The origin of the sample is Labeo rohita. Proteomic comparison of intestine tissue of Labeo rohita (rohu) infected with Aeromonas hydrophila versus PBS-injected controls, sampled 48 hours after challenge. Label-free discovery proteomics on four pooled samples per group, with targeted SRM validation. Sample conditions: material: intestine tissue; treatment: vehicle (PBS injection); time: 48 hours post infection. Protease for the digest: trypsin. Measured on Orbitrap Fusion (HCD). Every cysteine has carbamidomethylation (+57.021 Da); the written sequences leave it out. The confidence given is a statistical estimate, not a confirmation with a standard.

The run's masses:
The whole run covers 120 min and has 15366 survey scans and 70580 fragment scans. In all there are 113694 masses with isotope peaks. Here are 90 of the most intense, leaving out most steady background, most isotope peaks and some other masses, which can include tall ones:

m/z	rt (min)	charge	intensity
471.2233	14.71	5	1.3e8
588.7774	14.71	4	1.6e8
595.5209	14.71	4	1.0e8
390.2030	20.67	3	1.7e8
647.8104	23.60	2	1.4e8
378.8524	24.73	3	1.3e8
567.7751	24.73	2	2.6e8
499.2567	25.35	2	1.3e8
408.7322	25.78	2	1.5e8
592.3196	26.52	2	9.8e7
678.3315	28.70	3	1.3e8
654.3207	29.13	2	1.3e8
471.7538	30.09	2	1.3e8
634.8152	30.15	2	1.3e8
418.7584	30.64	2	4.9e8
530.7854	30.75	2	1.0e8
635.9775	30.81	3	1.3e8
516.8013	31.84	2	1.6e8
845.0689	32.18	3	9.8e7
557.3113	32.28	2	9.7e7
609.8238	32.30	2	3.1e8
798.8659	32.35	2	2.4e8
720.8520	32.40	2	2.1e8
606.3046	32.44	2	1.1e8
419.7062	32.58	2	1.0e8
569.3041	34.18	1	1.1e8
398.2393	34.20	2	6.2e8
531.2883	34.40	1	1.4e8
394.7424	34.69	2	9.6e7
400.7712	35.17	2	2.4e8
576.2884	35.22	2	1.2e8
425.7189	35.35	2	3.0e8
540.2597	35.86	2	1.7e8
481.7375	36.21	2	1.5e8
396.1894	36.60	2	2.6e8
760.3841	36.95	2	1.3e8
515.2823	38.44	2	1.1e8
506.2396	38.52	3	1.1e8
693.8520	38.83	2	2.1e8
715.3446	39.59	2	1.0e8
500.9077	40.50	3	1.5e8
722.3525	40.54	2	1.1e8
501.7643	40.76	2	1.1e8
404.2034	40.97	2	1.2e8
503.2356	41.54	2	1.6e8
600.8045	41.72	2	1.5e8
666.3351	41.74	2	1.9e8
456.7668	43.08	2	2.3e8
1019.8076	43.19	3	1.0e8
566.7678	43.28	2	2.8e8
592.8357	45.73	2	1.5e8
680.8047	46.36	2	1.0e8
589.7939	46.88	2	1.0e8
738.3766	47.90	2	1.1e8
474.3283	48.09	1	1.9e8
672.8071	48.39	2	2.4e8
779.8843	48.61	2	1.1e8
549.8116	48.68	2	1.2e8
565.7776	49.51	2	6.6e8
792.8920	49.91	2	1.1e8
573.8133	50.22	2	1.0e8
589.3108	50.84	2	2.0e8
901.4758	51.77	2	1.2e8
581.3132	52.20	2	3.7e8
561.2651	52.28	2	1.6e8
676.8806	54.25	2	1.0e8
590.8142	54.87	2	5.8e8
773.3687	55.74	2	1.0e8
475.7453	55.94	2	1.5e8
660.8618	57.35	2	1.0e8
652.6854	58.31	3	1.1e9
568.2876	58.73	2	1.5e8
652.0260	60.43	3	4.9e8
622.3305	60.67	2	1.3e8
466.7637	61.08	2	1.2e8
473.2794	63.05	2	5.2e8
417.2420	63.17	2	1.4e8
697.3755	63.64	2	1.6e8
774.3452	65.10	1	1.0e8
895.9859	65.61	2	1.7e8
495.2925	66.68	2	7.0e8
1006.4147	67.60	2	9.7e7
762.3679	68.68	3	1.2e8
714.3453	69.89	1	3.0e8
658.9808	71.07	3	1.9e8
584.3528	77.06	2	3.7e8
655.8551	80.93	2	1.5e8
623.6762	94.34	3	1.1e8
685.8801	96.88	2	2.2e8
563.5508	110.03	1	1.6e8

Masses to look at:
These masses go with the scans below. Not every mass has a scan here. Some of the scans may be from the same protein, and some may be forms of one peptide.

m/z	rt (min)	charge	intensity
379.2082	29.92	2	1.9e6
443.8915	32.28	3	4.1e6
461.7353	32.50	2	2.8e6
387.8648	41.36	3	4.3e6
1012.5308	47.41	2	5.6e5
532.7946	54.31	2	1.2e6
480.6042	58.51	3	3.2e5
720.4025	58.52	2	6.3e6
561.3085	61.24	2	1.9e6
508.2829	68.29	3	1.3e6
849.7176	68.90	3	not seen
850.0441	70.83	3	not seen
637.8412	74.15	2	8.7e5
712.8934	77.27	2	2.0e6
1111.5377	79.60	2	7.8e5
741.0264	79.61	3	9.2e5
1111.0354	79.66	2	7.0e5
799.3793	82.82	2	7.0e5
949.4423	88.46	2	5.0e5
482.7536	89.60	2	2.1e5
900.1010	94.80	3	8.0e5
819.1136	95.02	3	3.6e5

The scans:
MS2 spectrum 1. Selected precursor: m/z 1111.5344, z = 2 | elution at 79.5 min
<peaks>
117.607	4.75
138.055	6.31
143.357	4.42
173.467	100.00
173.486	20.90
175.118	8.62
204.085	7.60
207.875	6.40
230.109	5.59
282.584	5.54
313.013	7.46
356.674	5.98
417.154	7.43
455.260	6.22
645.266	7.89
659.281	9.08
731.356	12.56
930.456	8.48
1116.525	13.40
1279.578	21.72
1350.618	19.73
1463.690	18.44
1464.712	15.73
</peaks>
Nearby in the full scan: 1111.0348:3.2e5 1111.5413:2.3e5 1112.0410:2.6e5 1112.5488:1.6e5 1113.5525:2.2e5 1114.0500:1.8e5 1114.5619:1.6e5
Peak identities: 175.118 y1; 731.356 y6; 930.456 y8; 1116.525 y10; 1279.578 y11; 1350.618 y12; 1463.690 y13; 659.281 b6; 417.154 internal-SEEA
Suggested sequence: ISEEAEVLAYDAAQAQDIER picked at isotope +1 - fairly high
Protein: NADH dehydrogenase [ubiquinone] 1 alpha subcomplex subunit 10, mitochondrial (ROHU_018813, A0A498NBA5)

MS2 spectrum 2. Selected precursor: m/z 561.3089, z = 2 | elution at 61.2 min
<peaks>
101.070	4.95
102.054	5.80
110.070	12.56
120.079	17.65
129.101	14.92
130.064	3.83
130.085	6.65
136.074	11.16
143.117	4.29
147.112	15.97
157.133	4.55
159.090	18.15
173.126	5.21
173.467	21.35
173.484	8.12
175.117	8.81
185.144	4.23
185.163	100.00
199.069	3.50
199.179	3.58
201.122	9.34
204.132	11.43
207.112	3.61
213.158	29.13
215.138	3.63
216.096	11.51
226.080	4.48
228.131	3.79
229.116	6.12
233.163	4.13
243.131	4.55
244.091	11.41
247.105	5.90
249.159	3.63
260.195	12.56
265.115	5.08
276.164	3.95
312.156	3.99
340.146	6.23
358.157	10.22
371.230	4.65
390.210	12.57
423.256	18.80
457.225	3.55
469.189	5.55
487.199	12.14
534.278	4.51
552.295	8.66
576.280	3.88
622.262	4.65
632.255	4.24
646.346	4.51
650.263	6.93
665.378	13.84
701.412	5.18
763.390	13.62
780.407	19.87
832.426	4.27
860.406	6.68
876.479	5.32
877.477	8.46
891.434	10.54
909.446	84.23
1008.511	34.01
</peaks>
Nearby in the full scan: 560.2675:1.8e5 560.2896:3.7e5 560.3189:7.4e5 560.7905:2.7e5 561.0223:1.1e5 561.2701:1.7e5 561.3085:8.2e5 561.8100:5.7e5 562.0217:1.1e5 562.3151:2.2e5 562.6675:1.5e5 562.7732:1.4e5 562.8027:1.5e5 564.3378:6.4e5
Peak identities: 147.112 y1; 260.195 y2; 423.256 y3; 552.295 y4; 665.378 y5; 780.407 y6; 909.446 y7; 1008.511 y8; 213.158 b2; 457.225 b4; 129.101 y1-H2O; 130.085 y1-NH3; 891.434 y7-H2O; 185.163 a2; 201.122 internal-VE-CO; 215.138 internal-IE-CO; 229.116 internal-VE; 243.131 internal-IE; 340.146 internal-EDI-H2O; 358.157 internal-EDI; 487.199 internal-EDIE; 102.054 immonium E; 136.074 immonium Y
Suggested sequence: IVEDIEYLK - high
Protein: NADH dehydrogenase [ubiquinone] 1 alpha subcomplex subunit 10, mitochondrial (ROHU_018813, A0A498NBA5)

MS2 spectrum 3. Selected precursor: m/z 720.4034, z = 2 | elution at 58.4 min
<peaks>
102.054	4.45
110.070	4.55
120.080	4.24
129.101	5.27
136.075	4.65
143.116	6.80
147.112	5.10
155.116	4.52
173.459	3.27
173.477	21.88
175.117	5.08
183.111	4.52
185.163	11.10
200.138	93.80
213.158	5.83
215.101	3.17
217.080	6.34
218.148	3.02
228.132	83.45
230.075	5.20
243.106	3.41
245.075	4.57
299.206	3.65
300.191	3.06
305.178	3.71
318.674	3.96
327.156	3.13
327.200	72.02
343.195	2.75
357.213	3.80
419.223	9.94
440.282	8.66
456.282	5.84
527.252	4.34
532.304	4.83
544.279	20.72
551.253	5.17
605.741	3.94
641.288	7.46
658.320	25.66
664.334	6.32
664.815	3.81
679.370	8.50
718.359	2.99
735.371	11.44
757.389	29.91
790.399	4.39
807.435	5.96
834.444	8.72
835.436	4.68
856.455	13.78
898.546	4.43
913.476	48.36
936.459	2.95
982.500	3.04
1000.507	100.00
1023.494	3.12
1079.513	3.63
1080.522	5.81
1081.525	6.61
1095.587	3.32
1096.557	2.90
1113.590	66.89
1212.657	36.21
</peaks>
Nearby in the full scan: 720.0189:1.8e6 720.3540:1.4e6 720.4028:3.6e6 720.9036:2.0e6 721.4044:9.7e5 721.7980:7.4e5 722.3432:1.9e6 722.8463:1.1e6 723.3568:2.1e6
Peak identities: 175.117 y1; 544.279 y5; 658.320 y6; 757.389 y7; 856.455 y8; 913.476 y9; 1000.507 y10; 1113.590 y11; 1212.657 y12; 228.132 b2; 327.200 b3; 440.282 b4; 527.252 y5-NH3; 641.288 y6-NH3; 982.500 y10-H2O; 1095.587 y11-H2O; 1096.557 y11-NH3; 200.138 a2; 299.206 a3; 185.163 internal-IV-CO; 213.158 internal-IV; 300.191 internal-VIS; 343.195 internal-SGVV
Suggested sequence: NIVISGVVNPSANR - high
Protein: Kinase suppressor of Ras 1-like isoform X3 (ROHU_032247, A0A498LQA7)
Another precursor seems to contribute: LGEHNIAVNEGSEQFIDSAK (3+, m/z 720.02): 147.112 y1; 218.148 y2; 305.178 y3; 551.253 b5; 664.334 b6; 735.371 b7; 834.444 b8

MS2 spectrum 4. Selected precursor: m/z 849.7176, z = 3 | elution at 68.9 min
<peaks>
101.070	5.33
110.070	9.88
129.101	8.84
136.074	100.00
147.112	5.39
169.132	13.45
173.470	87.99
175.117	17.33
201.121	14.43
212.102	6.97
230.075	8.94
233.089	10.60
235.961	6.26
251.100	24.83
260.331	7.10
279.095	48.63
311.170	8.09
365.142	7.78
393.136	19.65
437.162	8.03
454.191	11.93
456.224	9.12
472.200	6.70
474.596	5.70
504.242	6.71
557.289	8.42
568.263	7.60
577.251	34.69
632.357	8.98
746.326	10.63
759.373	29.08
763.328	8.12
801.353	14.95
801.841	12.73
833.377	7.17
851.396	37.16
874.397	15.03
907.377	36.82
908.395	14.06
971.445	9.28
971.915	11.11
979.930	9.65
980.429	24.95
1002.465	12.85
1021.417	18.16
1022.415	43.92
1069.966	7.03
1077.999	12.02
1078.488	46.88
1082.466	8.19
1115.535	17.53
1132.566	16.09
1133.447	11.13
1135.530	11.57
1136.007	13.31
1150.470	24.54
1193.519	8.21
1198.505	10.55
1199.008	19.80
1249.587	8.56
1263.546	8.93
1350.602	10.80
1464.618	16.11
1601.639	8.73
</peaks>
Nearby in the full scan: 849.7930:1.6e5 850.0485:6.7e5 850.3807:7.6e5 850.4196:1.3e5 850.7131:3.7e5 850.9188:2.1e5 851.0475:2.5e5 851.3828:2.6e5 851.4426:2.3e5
Peak identities: 175.117 y1; 577.251 y5; 763.328 y6; 907.377 y8; 454.191 y8^2; 1021.417 y9; 979.930 y17^2; 1077.999 y19^2; 279.095 b2; 393.136 b3; 1198.505 b10; 251.100 a2; 365.142 a3; 311.170 internal-NPV; 456.224 internal-PVCV; 101.070 immonium Q; 110.070 immonium H; 136.074 immonium Y
Suggested sequence: YDNPVCVVHNSLQNGSWGSEER - fairly high
Protein: Kinase suppressor of Ras 1-like isoform X3 (ROHU_032247, A0A498LQA7)

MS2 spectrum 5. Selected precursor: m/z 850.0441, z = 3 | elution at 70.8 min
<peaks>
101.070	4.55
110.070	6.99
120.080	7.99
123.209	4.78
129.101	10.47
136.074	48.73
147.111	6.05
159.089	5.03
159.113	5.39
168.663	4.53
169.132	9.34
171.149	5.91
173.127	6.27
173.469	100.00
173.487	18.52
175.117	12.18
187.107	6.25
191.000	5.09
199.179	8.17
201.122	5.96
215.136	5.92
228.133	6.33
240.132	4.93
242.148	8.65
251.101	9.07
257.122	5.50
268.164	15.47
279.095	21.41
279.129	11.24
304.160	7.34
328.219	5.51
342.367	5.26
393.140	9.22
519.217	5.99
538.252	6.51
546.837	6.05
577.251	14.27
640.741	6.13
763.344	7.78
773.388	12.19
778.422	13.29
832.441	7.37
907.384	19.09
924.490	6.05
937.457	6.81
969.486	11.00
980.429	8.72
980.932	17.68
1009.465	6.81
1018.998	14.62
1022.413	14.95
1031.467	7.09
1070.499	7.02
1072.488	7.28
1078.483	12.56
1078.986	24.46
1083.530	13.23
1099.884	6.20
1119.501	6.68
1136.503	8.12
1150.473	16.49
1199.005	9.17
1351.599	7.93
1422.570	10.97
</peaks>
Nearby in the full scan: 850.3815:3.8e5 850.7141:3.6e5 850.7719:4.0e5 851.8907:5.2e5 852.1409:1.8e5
Against scan 4, this peptide measures about 0.98 Da heavier. The peaks in common include scan 4's b2, b3, y1, y5, y6 and y8. Moved by the same mass, divided by the ion's charge: that scan's y9 to 1022.413, y17^2 to 980.429, y19^2 to 1078.483.
Peak identities: 175.117 y1; 304.160 y2; 577.251 y5; 763.344 y6; 907.384 y8; 1022.413 y9; 1150.473 y10; 980.429 y17^2; 1078.483 y19^2; 279.095 b2; 393.140 b3; 251.101 a2; 101.070 immonium Q; 110.070 immonium H; 136.074 immonium Y; 159.089 immonium W; 980.932 y17^2 M+1; 1078.986 y19^2 M+1
Suggested sequence: YDNPVCVVHNSLQN[+0.9840]GSWGSEER - fairly high
Protein: Kinase suppressor of Ras 1-like isoform X3 (ROHU_032247, A0A498LQA7)

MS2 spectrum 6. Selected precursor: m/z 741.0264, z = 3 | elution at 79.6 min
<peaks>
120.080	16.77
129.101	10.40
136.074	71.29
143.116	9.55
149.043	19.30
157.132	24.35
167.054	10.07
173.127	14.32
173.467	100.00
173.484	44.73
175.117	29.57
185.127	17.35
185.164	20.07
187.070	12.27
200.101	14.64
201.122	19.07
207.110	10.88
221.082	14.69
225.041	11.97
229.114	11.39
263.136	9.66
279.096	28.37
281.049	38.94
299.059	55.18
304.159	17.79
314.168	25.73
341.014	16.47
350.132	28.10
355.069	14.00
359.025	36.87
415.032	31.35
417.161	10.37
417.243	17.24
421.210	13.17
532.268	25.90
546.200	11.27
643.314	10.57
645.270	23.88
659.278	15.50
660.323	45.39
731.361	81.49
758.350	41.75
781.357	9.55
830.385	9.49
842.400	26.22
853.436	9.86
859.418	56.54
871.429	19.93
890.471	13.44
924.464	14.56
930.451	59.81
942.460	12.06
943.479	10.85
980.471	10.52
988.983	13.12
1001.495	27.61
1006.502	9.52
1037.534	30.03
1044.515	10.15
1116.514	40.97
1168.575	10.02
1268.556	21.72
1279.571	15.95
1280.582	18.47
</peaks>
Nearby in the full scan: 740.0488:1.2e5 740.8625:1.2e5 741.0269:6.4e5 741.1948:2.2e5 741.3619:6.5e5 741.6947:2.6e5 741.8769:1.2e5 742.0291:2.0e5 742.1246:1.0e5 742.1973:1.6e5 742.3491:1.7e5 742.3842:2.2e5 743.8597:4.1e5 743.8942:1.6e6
Peak identities: 175.117 y1; 304.159 y2; 417.243 y3; 532.268 y4; 660.323 y5; 731.361 y6; 859.418 y7; 930.451 y8; 1001.495 y9; 1116.514 y10; 1279.571 y11; 201.122 b2; 659.278 b6; 758.350 b7; 871.429 b8; 942.460 b9; 842.400 y7-NH3; 421.210 y7-H2O^2; 924.464 b9-H2O; 173.127 a2; 157.132 internal-LA-CO; 185.127 internal-LA; 187.070 internal-DA; 200.101 internal-AQ; 229.114 internal-EV; 279.096 internal-YD; 350.132 internal-AYD; 136.074 immonium Y; 1280.582 y11 M+1
Suggested sequence: ISEEAEVLAYDAAQAQDIER - high
Protein: NADH dehydrogenase [ubiquinone] 1 alpha subcomplex subunit 10, mitochondrial (ROHU_018813, A0A498NBA5)

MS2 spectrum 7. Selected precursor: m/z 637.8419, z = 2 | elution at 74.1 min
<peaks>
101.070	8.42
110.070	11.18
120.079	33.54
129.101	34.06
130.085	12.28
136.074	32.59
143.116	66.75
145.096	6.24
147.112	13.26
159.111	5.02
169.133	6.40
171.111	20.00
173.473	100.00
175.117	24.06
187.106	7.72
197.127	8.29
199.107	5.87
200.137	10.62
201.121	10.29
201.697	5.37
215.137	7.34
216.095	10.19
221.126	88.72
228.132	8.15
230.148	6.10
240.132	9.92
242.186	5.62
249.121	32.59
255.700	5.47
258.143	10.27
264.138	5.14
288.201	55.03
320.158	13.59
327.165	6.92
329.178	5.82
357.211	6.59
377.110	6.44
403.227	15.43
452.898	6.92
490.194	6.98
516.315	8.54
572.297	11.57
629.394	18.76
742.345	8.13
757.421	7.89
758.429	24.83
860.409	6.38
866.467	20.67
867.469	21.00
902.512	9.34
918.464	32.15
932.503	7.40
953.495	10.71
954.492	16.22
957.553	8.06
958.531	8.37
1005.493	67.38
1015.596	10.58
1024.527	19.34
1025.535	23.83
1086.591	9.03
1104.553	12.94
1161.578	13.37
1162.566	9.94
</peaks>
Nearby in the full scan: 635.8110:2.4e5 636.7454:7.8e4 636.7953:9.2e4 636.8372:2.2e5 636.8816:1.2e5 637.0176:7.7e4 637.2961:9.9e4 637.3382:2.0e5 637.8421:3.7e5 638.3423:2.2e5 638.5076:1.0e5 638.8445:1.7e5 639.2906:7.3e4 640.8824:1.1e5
Peak identities: 175.117 y1; 288.201 y2; 403.227 y3; 516.315 y4; 629.394 y5; 758.429 y6; 918.464 y7; 1005.493 y8; 1104.553 y9; 1161.578 y10; 171.111 b2; 357.211 b4; 572.297 y10-H2O^2; 143.116 a2; 242.186 a3; 377.110 internal-SCE; 490.194 internal-SCEL
Suggested sequence: LGVSCELIDLR - high
Protein: 2-oxoisovalerate dehydrogenase subunit beta, mitochondrial (ROHU_027887, A0A498ME07)

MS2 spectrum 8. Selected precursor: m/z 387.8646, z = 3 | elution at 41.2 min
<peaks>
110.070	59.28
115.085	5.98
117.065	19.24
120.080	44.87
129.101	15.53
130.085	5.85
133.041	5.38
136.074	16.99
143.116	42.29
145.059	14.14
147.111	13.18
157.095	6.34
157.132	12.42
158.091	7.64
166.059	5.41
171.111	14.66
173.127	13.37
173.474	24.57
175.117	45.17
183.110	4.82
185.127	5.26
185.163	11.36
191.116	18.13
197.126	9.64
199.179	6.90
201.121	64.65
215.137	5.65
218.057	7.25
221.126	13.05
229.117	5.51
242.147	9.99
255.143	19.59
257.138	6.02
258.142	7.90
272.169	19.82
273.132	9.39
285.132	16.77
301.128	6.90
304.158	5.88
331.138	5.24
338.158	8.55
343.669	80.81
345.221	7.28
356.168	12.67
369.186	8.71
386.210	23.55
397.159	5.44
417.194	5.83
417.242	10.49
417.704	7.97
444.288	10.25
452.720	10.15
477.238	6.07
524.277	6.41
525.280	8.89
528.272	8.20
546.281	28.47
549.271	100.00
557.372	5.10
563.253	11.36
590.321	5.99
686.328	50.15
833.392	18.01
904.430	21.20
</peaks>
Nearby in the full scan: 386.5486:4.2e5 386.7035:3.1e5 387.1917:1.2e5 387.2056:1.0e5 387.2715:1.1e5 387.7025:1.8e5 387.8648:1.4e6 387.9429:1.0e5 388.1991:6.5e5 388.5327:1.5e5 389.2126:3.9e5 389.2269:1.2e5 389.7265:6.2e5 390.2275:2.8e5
Peak identities: 175.117 y1; 272.169 y2; 386.210 y3; 549.271 y4; 686.328 y5; 343.669 y5^2; 833.392 y6; 904.430 y7; 452.720 y7^2; 145.059 b2; 258.142 b3; 158.091 y1-NH3; 255.143 y2-NH3; 369.186 y3-NH3; 117.065 a2; 143.116 internal-GI-CO; 157.132 internal-IA-CO; 171.111 internal-GI; 185.127 internal-IA; 242.147 internal-GIA; 257.138 internal-FH-CO; 273.132 internal-HY-CO; 285.132 internal-FH; 301.128 internal-HY; 356.168 internal-AFH; 110.070 immonium H; 120.080 immonium F; 136.074 immonium Y
Suggested sequence: SGIAFHYNPR - high
Protein: Kinase suppressor of Ras 1-like isoform X3 (ROHU_032247, A0A498LQA7)

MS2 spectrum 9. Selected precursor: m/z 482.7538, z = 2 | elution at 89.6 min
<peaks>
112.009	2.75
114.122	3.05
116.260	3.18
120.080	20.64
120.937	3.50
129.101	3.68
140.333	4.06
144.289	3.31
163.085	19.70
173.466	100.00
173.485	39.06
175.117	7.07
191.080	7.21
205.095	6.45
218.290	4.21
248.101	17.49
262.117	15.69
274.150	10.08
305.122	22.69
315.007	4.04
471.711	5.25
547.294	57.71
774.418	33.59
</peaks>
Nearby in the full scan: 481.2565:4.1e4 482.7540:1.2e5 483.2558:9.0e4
Peak identities: 175.117 y1; 547.294 y4; 274.150 y4^2; 774.418 y7; 191.080 b1; 248.101 b2; 305.122 b3; 163.085 a1; 120.080 immonium F
Suggested sequence: [+43.0058]-FGGLPFQR - fairly high
Protein: Kinase suppressor of Ras 1-like isoform X3 (ROHU_032247, A0A498LQA7)

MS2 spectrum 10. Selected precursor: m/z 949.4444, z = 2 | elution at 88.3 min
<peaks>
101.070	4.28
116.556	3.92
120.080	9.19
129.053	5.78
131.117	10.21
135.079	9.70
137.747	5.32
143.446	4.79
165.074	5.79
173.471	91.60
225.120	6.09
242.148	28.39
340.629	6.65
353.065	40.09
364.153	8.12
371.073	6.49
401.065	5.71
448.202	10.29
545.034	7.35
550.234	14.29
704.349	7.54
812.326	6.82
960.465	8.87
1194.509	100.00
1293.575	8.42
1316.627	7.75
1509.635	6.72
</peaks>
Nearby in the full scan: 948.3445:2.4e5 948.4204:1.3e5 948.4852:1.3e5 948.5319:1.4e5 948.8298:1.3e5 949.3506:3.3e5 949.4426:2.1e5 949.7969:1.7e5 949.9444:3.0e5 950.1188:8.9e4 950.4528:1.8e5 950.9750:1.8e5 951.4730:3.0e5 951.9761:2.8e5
Peak identities: 550.234 y4; 812.326 y6; 1194.509 y10; 1293.575 y11; 1509.635 y13; 242.148 b2; 704.349 b6; 225.120 b2-NH3; 101.070 immonium Q; 120.080 immonium F
Suggested sequence: LQFTDVPGDIFDSQCR - fairly high
Protein: Glucose-6-phosphate 1-dehydrogenase (ROHU_017410, A0A498NGC9)

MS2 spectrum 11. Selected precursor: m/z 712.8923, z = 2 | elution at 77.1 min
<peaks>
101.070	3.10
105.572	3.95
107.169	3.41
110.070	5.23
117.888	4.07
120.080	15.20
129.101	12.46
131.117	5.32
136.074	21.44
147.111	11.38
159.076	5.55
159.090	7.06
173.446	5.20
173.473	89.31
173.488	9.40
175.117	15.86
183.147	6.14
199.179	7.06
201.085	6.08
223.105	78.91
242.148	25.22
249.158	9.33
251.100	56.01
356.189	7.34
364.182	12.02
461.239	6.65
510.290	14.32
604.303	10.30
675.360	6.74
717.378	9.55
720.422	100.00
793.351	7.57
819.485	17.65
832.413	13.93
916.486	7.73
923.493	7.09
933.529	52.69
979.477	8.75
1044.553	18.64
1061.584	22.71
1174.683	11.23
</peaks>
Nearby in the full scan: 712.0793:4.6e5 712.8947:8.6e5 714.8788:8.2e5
Peak identities: 147.111 y1; 510.290 y4; 720.422 y6; 819.485 y7; 933.529 y8; 1061.584 y9; 1174.683 y10; 251.100 b2; 364.182 b3; 129.101 y1-H2O; 1044.553 y9-NH3; 223.105 a2; 242.148 internal-LQ; 356.189 internal-LQN; 101.070 immonium Q; 136.074 immonium Y
Suggested sequence: SYLQNVPLSYLK - high
Protein: NADH dehydrogenase [ubiquinone] 1 alpha subcomplex subunit 10, mitochondrial (ROHU_018813, A0A498NBA5)

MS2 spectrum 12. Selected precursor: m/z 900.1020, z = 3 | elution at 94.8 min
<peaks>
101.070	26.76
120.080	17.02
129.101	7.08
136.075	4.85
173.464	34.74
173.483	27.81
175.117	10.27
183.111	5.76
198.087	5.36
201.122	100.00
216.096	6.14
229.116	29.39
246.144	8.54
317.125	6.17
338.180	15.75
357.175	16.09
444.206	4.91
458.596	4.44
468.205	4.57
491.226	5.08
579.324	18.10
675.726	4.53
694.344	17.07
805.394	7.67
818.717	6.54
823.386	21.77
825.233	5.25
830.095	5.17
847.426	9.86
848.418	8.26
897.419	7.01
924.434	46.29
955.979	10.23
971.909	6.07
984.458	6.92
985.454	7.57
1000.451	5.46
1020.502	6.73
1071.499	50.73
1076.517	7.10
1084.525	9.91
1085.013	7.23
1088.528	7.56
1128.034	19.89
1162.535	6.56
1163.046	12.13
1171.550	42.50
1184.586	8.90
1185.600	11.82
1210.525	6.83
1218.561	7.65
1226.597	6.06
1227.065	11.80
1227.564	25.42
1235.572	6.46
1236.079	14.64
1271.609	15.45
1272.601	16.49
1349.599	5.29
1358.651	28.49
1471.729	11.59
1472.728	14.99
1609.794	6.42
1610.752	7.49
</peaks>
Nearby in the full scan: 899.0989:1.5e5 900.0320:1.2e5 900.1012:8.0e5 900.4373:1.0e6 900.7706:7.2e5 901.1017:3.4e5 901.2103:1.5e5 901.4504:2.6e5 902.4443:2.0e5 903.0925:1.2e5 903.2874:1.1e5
Peak identities: 175.117 y1; 338.180 y2; 579.324 y4; 694.344 y5; 823.386 y6; 924.434 y7; 1071.499 y8; 1184.586 y9; 1271.609 y10; 1358.651 y11; 1471.729 y12; 848.418 y14^2; 1084.525 y18^2; 1128.034 y19^2; 1171.550 y20^2; 1235.572 y21^2; 229.116 b2; 357.175 b3; 444.206 b4; 1162.535 y20-H2O^2; 1163.046 y20-NH3^2; 1227.065 y21-NH3^2; 985.454 b9-H2O; 1210.525 b11-NH3; 1610.752 b15-NH3; 805.394 b15-H2O^2; 201.122 a2; 198.087 internal-QS-H2O; 216.096 internal-QS; 101.070 immonium Q; 120.080 immonium F; 136.075 immonium Y; 1185.600 y9 M+1; 1227.564 y21-NH3^2 M+1; 1236.079 y21^2 M+1; 1472.728 y12 M+1
Suggested sequence: DLQSSEELTSHLSSLFTEDQIYR - high
Protein: Glucose-6-phosphate 1-dehydrogenase (ROHU_017410, A0A498NGC9)

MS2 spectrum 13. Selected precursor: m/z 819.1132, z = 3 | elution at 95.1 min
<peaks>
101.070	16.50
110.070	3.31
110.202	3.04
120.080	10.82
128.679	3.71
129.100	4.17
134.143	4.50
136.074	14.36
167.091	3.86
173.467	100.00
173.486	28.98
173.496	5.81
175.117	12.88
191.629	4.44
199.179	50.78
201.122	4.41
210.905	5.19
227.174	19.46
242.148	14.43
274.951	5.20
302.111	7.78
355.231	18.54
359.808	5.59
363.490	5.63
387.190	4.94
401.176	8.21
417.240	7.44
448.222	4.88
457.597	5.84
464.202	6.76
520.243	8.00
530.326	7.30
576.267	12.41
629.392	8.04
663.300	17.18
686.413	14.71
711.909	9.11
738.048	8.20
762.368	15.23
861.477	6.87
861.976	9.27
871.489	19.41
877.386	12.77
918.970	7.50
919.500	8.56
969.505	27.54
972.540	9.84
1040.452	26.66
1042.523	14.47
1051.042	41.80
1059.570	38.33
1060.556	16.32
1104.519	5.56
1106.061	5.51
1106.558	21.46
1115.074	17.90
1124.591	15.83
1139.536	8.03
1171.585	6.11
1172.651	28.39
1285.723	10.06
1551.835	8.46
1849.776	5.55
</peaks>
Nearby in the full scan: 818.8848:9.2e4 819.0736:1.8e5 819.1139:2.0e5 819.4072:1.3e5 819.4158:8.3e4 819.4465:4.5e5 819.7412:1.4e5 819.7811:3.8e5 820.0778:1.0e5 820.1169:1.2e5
Peak identities: 175.117 y1; 417.240 y3; 530.326 y4; 629.392 y5; 686.413 y6; 871.489 y8; 972.540 y9; 1059.570 y10; 1172.651 y11; 1285.723 y12; 711.909 y13^2; 1551.835 y14; 861.477 y16^2; 969.505 y18^2; 1051.042 y19^2; 1115.074 y20^2; 227.174 b2; 355.231 b3; 1042.523 y19-NH3^2; 1106.061 y20-H2O^2; 1106.558 y20-NH3^2; 199.179 a2; 201.122 internal-LS; 242.148 internal-LQ; 101.070 immonium Q; 110.070 immonium H; 136.074 immonium Y; 861.976 y16^2 M+1
Suggested sequence: LLQYTDAVEHLLSTGQGVILER - high
Protein: NADH dehydrogenase [ubiquinone] 1 alpha subcomplex subunit 10, mitochondrial (ROHU_018813, A0A498NBA5)
Another precursor seems to contribute: VASTENGIIFGNIVYDVSGAASDR (3+, m/z 819.07): 576.267 y6; 663.300 y7; 762.368 y8; 1040.452 y10

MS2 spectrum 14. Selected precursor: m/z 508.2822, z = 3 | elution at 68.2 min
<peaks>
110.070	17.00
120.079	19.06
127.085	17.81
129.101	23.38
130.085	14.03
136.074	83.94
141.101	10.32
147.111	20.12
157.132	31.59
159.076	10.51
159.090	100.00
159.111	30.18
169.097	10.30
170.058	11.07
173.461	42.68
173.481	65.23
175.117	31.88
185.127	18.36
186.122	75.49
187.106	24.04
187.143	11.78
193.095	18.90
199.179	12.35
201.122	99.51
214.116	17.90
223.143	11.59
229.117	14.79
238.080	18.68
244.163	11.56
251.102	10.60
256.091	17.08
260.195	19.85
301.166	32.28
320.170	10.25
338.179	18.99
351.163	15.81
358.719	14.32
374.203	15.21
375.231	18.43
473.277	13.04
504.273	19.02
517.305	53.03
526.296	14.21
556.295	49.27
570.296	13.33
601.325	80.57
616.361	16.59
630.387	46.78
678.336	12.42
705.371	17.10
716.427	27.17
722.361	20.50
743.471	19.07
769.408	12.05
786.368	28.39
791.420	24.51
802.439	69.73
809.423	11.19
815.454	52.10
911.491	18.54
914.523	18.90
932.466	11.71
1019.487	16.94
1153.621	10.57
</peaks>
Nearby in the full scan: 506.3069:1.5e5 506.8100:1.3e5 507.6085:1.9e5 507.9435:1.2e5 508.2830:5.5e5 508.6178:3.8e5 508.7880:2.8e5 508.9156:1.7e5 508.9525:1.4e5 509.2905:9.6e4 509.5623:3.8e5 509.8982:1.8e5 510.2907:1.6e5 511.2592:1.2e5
Peak identities: 175.117 y1; 375.231 y3; 504.273 y4; 601.325 y5; 301.166 y5^2; 815.454 y7; 914.523 y8; 526.296 y9^2; 705.371 y12^2; 185.127 b2; 809.423 b7; 157.132 a2; 320.170 internal-THV-H2O; 338.179 internal-THV; 110.070 immonium H; 159.090 immonium W
Suggested sequence: IAWTHVTIPESLR - high
Protein: TOLLIP (H4Q32_000892, A0A649ZV34)

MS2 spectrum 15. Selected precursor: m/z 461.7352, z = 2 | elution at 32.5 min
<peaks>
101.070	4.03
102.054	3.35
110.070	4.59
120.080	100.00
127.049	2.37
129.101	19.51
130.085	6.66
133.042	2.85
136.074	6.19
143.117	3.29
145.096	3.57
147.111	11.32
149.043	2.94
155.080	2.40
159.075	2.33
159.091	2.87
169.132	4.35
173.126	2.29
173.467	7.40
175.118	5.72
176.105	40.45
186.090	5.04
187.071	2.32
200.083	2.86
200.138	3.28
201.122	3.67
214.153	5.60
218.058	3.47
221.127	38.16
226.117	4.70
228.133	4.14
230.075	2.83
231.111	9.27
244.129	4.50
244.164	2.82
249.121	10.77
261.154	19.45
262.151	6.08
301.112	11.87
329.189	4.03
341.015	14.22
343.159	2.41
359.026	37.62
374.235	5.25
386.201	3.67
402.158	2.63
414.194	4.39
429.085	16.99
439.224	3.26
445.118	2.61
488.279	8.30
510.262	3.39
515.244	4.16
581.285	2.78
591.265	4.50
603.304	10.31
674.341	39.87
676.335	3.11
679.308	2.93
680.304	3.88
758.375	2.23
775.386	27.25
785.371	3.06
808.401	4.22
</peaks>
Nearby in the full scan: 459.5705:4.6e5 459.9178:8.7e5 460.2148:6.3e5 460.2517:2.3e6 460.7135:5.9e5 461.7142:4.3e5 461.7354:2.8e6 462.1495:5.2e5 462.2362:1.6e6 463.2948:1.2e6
Peak identities: 147.111 y1; 261.154 y2; 374.235 y3; 488.279 y4; 603.304 y5; 674.341 y6; 775.386 y7; 249.121 b2; 129.101 y1-H2O; 130.085 y1-NH3; 244.129 y2-NH3; 231.111 b2-H2O; 221.127 a2; 159.075 internal-AD-CO; 187.071 internal-AD; 200.138 internal-NL-CO; 228.133 internal-NL; 230.075 internal-DN; 301.112 internal-ADN; 343.159 internal-DNL; 402.158 internal-TADN; 414.194 internal-ADNL; 120.080 immonium F
Suggested sequence: FTADNLNK - high
Protein: Serine--tRNA ligase, cytoplasmic (H4Q32_015543, A0ABQ8LFU3)

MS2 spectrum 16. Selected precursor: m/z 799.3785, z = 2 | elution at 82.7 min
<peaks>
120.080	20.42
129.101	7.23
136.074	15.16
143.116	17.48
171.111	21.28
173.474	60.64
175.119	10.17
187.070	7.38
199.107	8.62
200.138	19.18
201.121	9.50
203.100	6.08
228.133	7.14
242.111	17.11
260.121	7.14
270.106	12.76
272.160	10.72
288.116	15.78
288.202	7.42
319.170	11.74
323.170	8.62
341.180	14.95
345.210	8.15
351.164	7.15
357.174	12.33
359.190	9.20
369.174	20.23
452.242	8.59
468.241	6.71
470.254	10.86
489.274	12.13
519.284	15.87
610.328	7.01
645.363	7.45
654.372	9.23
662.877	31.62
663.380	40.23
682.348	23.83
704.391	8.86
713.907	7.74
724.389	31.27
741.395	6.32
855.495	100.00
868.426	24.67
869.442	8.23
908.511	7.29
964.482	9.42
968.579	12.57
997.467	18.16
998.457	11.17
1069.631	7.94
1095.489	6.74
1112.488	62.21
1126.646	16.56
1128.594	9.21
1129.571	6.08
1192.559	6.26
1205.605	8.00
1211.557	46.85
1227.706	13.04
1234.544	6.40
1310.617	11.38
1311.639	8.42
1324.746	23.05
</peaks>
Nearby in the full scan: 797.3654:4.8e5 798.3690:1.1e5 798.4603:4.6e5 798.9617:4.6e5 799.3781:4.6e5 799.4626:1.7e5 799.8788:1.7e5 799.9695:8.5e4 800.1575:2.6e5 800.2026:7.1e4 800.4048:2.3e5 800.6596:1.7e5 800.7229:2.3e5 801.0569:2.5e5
Peak identities: 175.119 y1; 319.170 y3; 519.284 y5; 682.348 y6; 868.426 y7; 997.467 y8; 1112.488 y9; 1211.557 y10; 1310.617 y11; 187.070 b2; 288.116 b3; 270.106 b3-H2O; 369.174 b4-H2O; 468.241 b5-H2O; 260.121 a3; 136.074 immonium Y
Suggested sequence: EGTVVDEWYSLSGR - high
Protein: TOLLIP (H4Q32_000892, A0A649ZV34)
Another precursor seems to contribute: GLTPTGTLPLGVLSGGR (2+, m/z 798.46): 171.111 b2; 272.160 b3; 470.254 b5; 489.274 y5; 645.363 y7; 855.495 y9; 968.579 y10; 1069.631 y11; 1126.646 y12; 1324.746 y14

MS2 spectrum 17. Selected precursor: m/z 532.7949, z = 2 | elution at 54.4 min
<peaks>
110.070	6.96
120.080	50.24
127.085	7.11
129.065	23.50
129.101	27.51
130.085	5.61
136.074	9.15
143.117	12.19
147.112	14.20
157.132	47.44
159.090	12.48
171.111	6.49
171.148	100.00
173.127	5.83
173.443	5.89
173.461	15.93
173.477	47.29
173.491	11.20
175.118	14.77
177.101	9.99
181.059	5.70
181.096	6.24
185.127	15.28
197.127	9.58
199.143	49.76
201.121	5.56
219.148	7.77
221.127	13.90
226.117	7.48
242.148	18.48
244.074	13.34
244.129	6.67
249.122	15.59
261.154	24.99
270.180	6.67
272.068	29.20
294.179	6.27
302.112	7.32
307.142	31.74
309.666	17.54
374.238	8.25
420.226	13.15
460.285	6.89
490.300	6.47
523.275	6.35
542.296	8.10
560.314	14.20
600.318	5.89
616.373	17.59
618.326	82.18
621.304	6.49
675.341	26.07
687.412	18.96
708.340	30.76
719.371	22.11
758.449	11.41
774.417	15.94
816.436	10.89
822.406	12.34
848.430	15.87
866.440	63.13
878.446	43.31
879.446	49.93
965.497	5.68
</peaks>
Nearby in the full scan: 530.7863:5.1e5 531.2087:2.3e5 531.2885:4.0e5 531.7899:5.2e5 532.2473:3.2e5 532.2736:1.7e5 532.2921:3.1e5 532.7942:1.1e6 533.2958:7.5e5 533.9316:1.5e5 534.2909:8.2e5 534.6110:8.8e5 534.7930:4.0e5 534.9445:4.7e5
Peak identities: 147.112 y1; 307.142 y2; 420.226 y3; 618.326 y5; 309.666 y5^2; 719.371 y6; 866.440 y7; 965.497 y8; 199.143 b2; 758.449 b7; 129.101 y1-H2O; 130.085 y1-NH3; 600.318 y5-H2O; 848.430 y7-H2O; 171.148 a2; 120.080 immonium F
Suggested sequence: VVFTPTICK - high
Protein: Latent-transforming growth factor beta-binding protein 2 (ROHU_018166, A0A498NE20)
Another precursor seems to contribute: AIGLSNFNAR (2+, m/z 531.79): 175.118 y1; 185.127 b2; 242.148 b3; 621.304 y5; 708.340 y6; 878.446 y8

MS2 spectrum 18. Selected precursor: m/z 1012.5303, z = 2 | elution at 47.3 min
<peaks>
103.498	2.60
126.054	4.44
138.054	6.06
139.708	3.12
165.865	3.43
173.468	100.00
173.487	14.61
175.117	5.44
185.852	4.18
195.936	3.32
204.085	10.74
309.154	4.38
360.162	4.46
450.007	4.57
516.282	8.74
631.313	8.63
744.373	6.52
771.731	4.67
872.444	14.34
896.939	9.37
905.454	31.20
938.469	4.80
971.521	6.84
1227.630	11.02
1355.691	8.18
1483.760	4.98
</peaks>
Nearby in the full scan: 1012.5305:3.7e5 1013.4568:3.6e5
Peak identities: 175.117 y1; 516.282 y5; 631.313 y6; 872.444 y8; 971.521 y9; 1227.630 y11; 1355.691 y12; 1483.760 y13; 905.454 y16^2; 896.939 y16-NH3^2
Suggested sequence: ITPTQQQQQVQLDAQAAR - high
Protein: TOLLIP (H4Q32_000892, A0A649ZV34)

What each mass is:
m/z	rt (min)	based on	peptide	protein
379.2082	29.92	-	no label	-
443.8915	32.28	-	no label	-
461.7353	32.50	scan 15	FTADNLNK	Serine--tRNA ligase, cytoplasmic (A0ABQ8LFU3)
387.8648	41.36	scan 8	SGIAFHYNPR	Kinase suppressor of Ras 1-like isoform X3 (A0A498LQA7)
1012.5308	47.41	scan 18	ITPTQQQQQVQLDAQAAR	TOLLIP (A0A649ZV34)
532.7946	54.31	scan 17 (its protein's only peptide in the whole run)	VVFTPTICK	Latent-transforming growth factor beta-binding protein 2 (A0A498NE20) (rests on one peptide)
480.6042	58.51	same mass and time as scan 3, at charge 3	NIVISGVVNPSANR	Kinase suppressor of Ras 1-like isoform X3 (A0A498LQA7)
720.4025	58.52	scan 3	NIVISGVVNPSANR	Kinase suppressor of Ras 1-like isoform X3 (A0A498LQA7)
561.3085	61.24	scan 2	IVEDIEYLK	NADH dehydrogenase [ubiquinone] 1 alpha subcomplex subunit 10, mitochondrial (A0A498NBA5)
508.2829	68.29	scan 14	IAWTHVTIPESLR	TOLLIP (A0A649ZV34)
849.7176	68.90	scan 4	YDNPVCVVHNSLQNGSWGSEER	Kinase suppressor of Ras 1-like isoform X3 (A0A498LQA7)
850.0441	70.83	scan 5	YDNPVCVVHNSLQN[+0.9840]GSWGSEER	Kinase suppressor of Ras 1-like isoform X3 (A0A498LQA7)
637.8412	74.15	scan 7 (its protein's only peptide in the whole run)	LGVSCELIDLR	2-oxoisovalerate dehydrogenase subunit beta, mitochondrial (A0A498ME07) (rests on one peptide)
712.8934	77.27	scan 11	SYLQNVPLSYLK	NADH dehydrogenase [ubiquinone] 1 alpha subcomplex subunit 10, mitochondrial (A0A498NBA5)
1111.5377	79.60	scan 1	ISEEAEVLAYDAAQAQDIER picked at isotope +1	NADH dehydrogenase [ubiquinone] 1 alpha subcomplex subunit 10, mitochondrial (A0A498NBA5)
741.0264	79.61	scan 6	ISEEAEVLAYDAAQAQDIER	NADH dehydrogenase [ubiquinone] 1 alpha subcomplex subunit 10, mitochondrial (A0A498NBA5)
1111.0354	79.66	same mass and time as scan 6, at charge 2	ISEEAEVLAYDAAQAQDIER	NADH dehydrogenase [ubiquinone] 1 alpha subcomplex subunit 10, mitochondrial (A0A498NBA5)
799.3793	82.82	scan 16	EGTVVDEWYSLSGR	TOLLIP (A0A649ZV34)
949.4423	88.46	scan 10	LQFTDVPGDIFDSQCR	Glucose-6-phosphate 1-dehydrogenase (A0A498NGC9)
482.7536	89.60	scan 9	[+43.0058]-FGGLPFQR	Kinase suppressor of Ras 1-like isoform X3 (A0A498LQA7)
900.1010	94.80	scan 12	DLQSSEELTSHLSSLFTEDQIYR	Glucose-6-phosphate 1-dehydrogenase (A0A498NGC9)
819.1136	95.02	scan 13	LLQYTDAVEHLLSTGQGVILER	NADH dehydrogenase [ubiquinone] 1 alpha subcomplex subunit 10, mitochondrial (A0A498NBA5)

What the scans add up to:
- Scans 1, 2, 6, 11 and 13: 4 peptides of NADH dehydrogenase [ubiquinone] 1 alpha subcomplex subunit 10, mitochondrial (ROHU_018813, A0A498NBA5). These scans cover residues 140-161, 224-235 and 249-277 of its 355 residues.
- Scans 3, 4, 5, 8 and 9: 4 peptides of Kinase suppressor of Ras 1-like isoform X3 (ROHU_032247, A0A498LQA7). These scans cover residues 804-825, 906-919, 928-937 and 959-966 of its 1019 residues.
- Scans 10 and 12: 2 peptides of Glucose-6-phosphate 1-dehydrogenase (ROHU_017410, A0A498NGC9). These scans cover residues 628-650 and 820-835 of its 1198 residues.
- Scans 14, 16 and 18: 3 peptides of TOLLIP (H4Q32_000892, A0A649ZV34). These scans cover residues 24-41 and 131-157 of its 276 residues.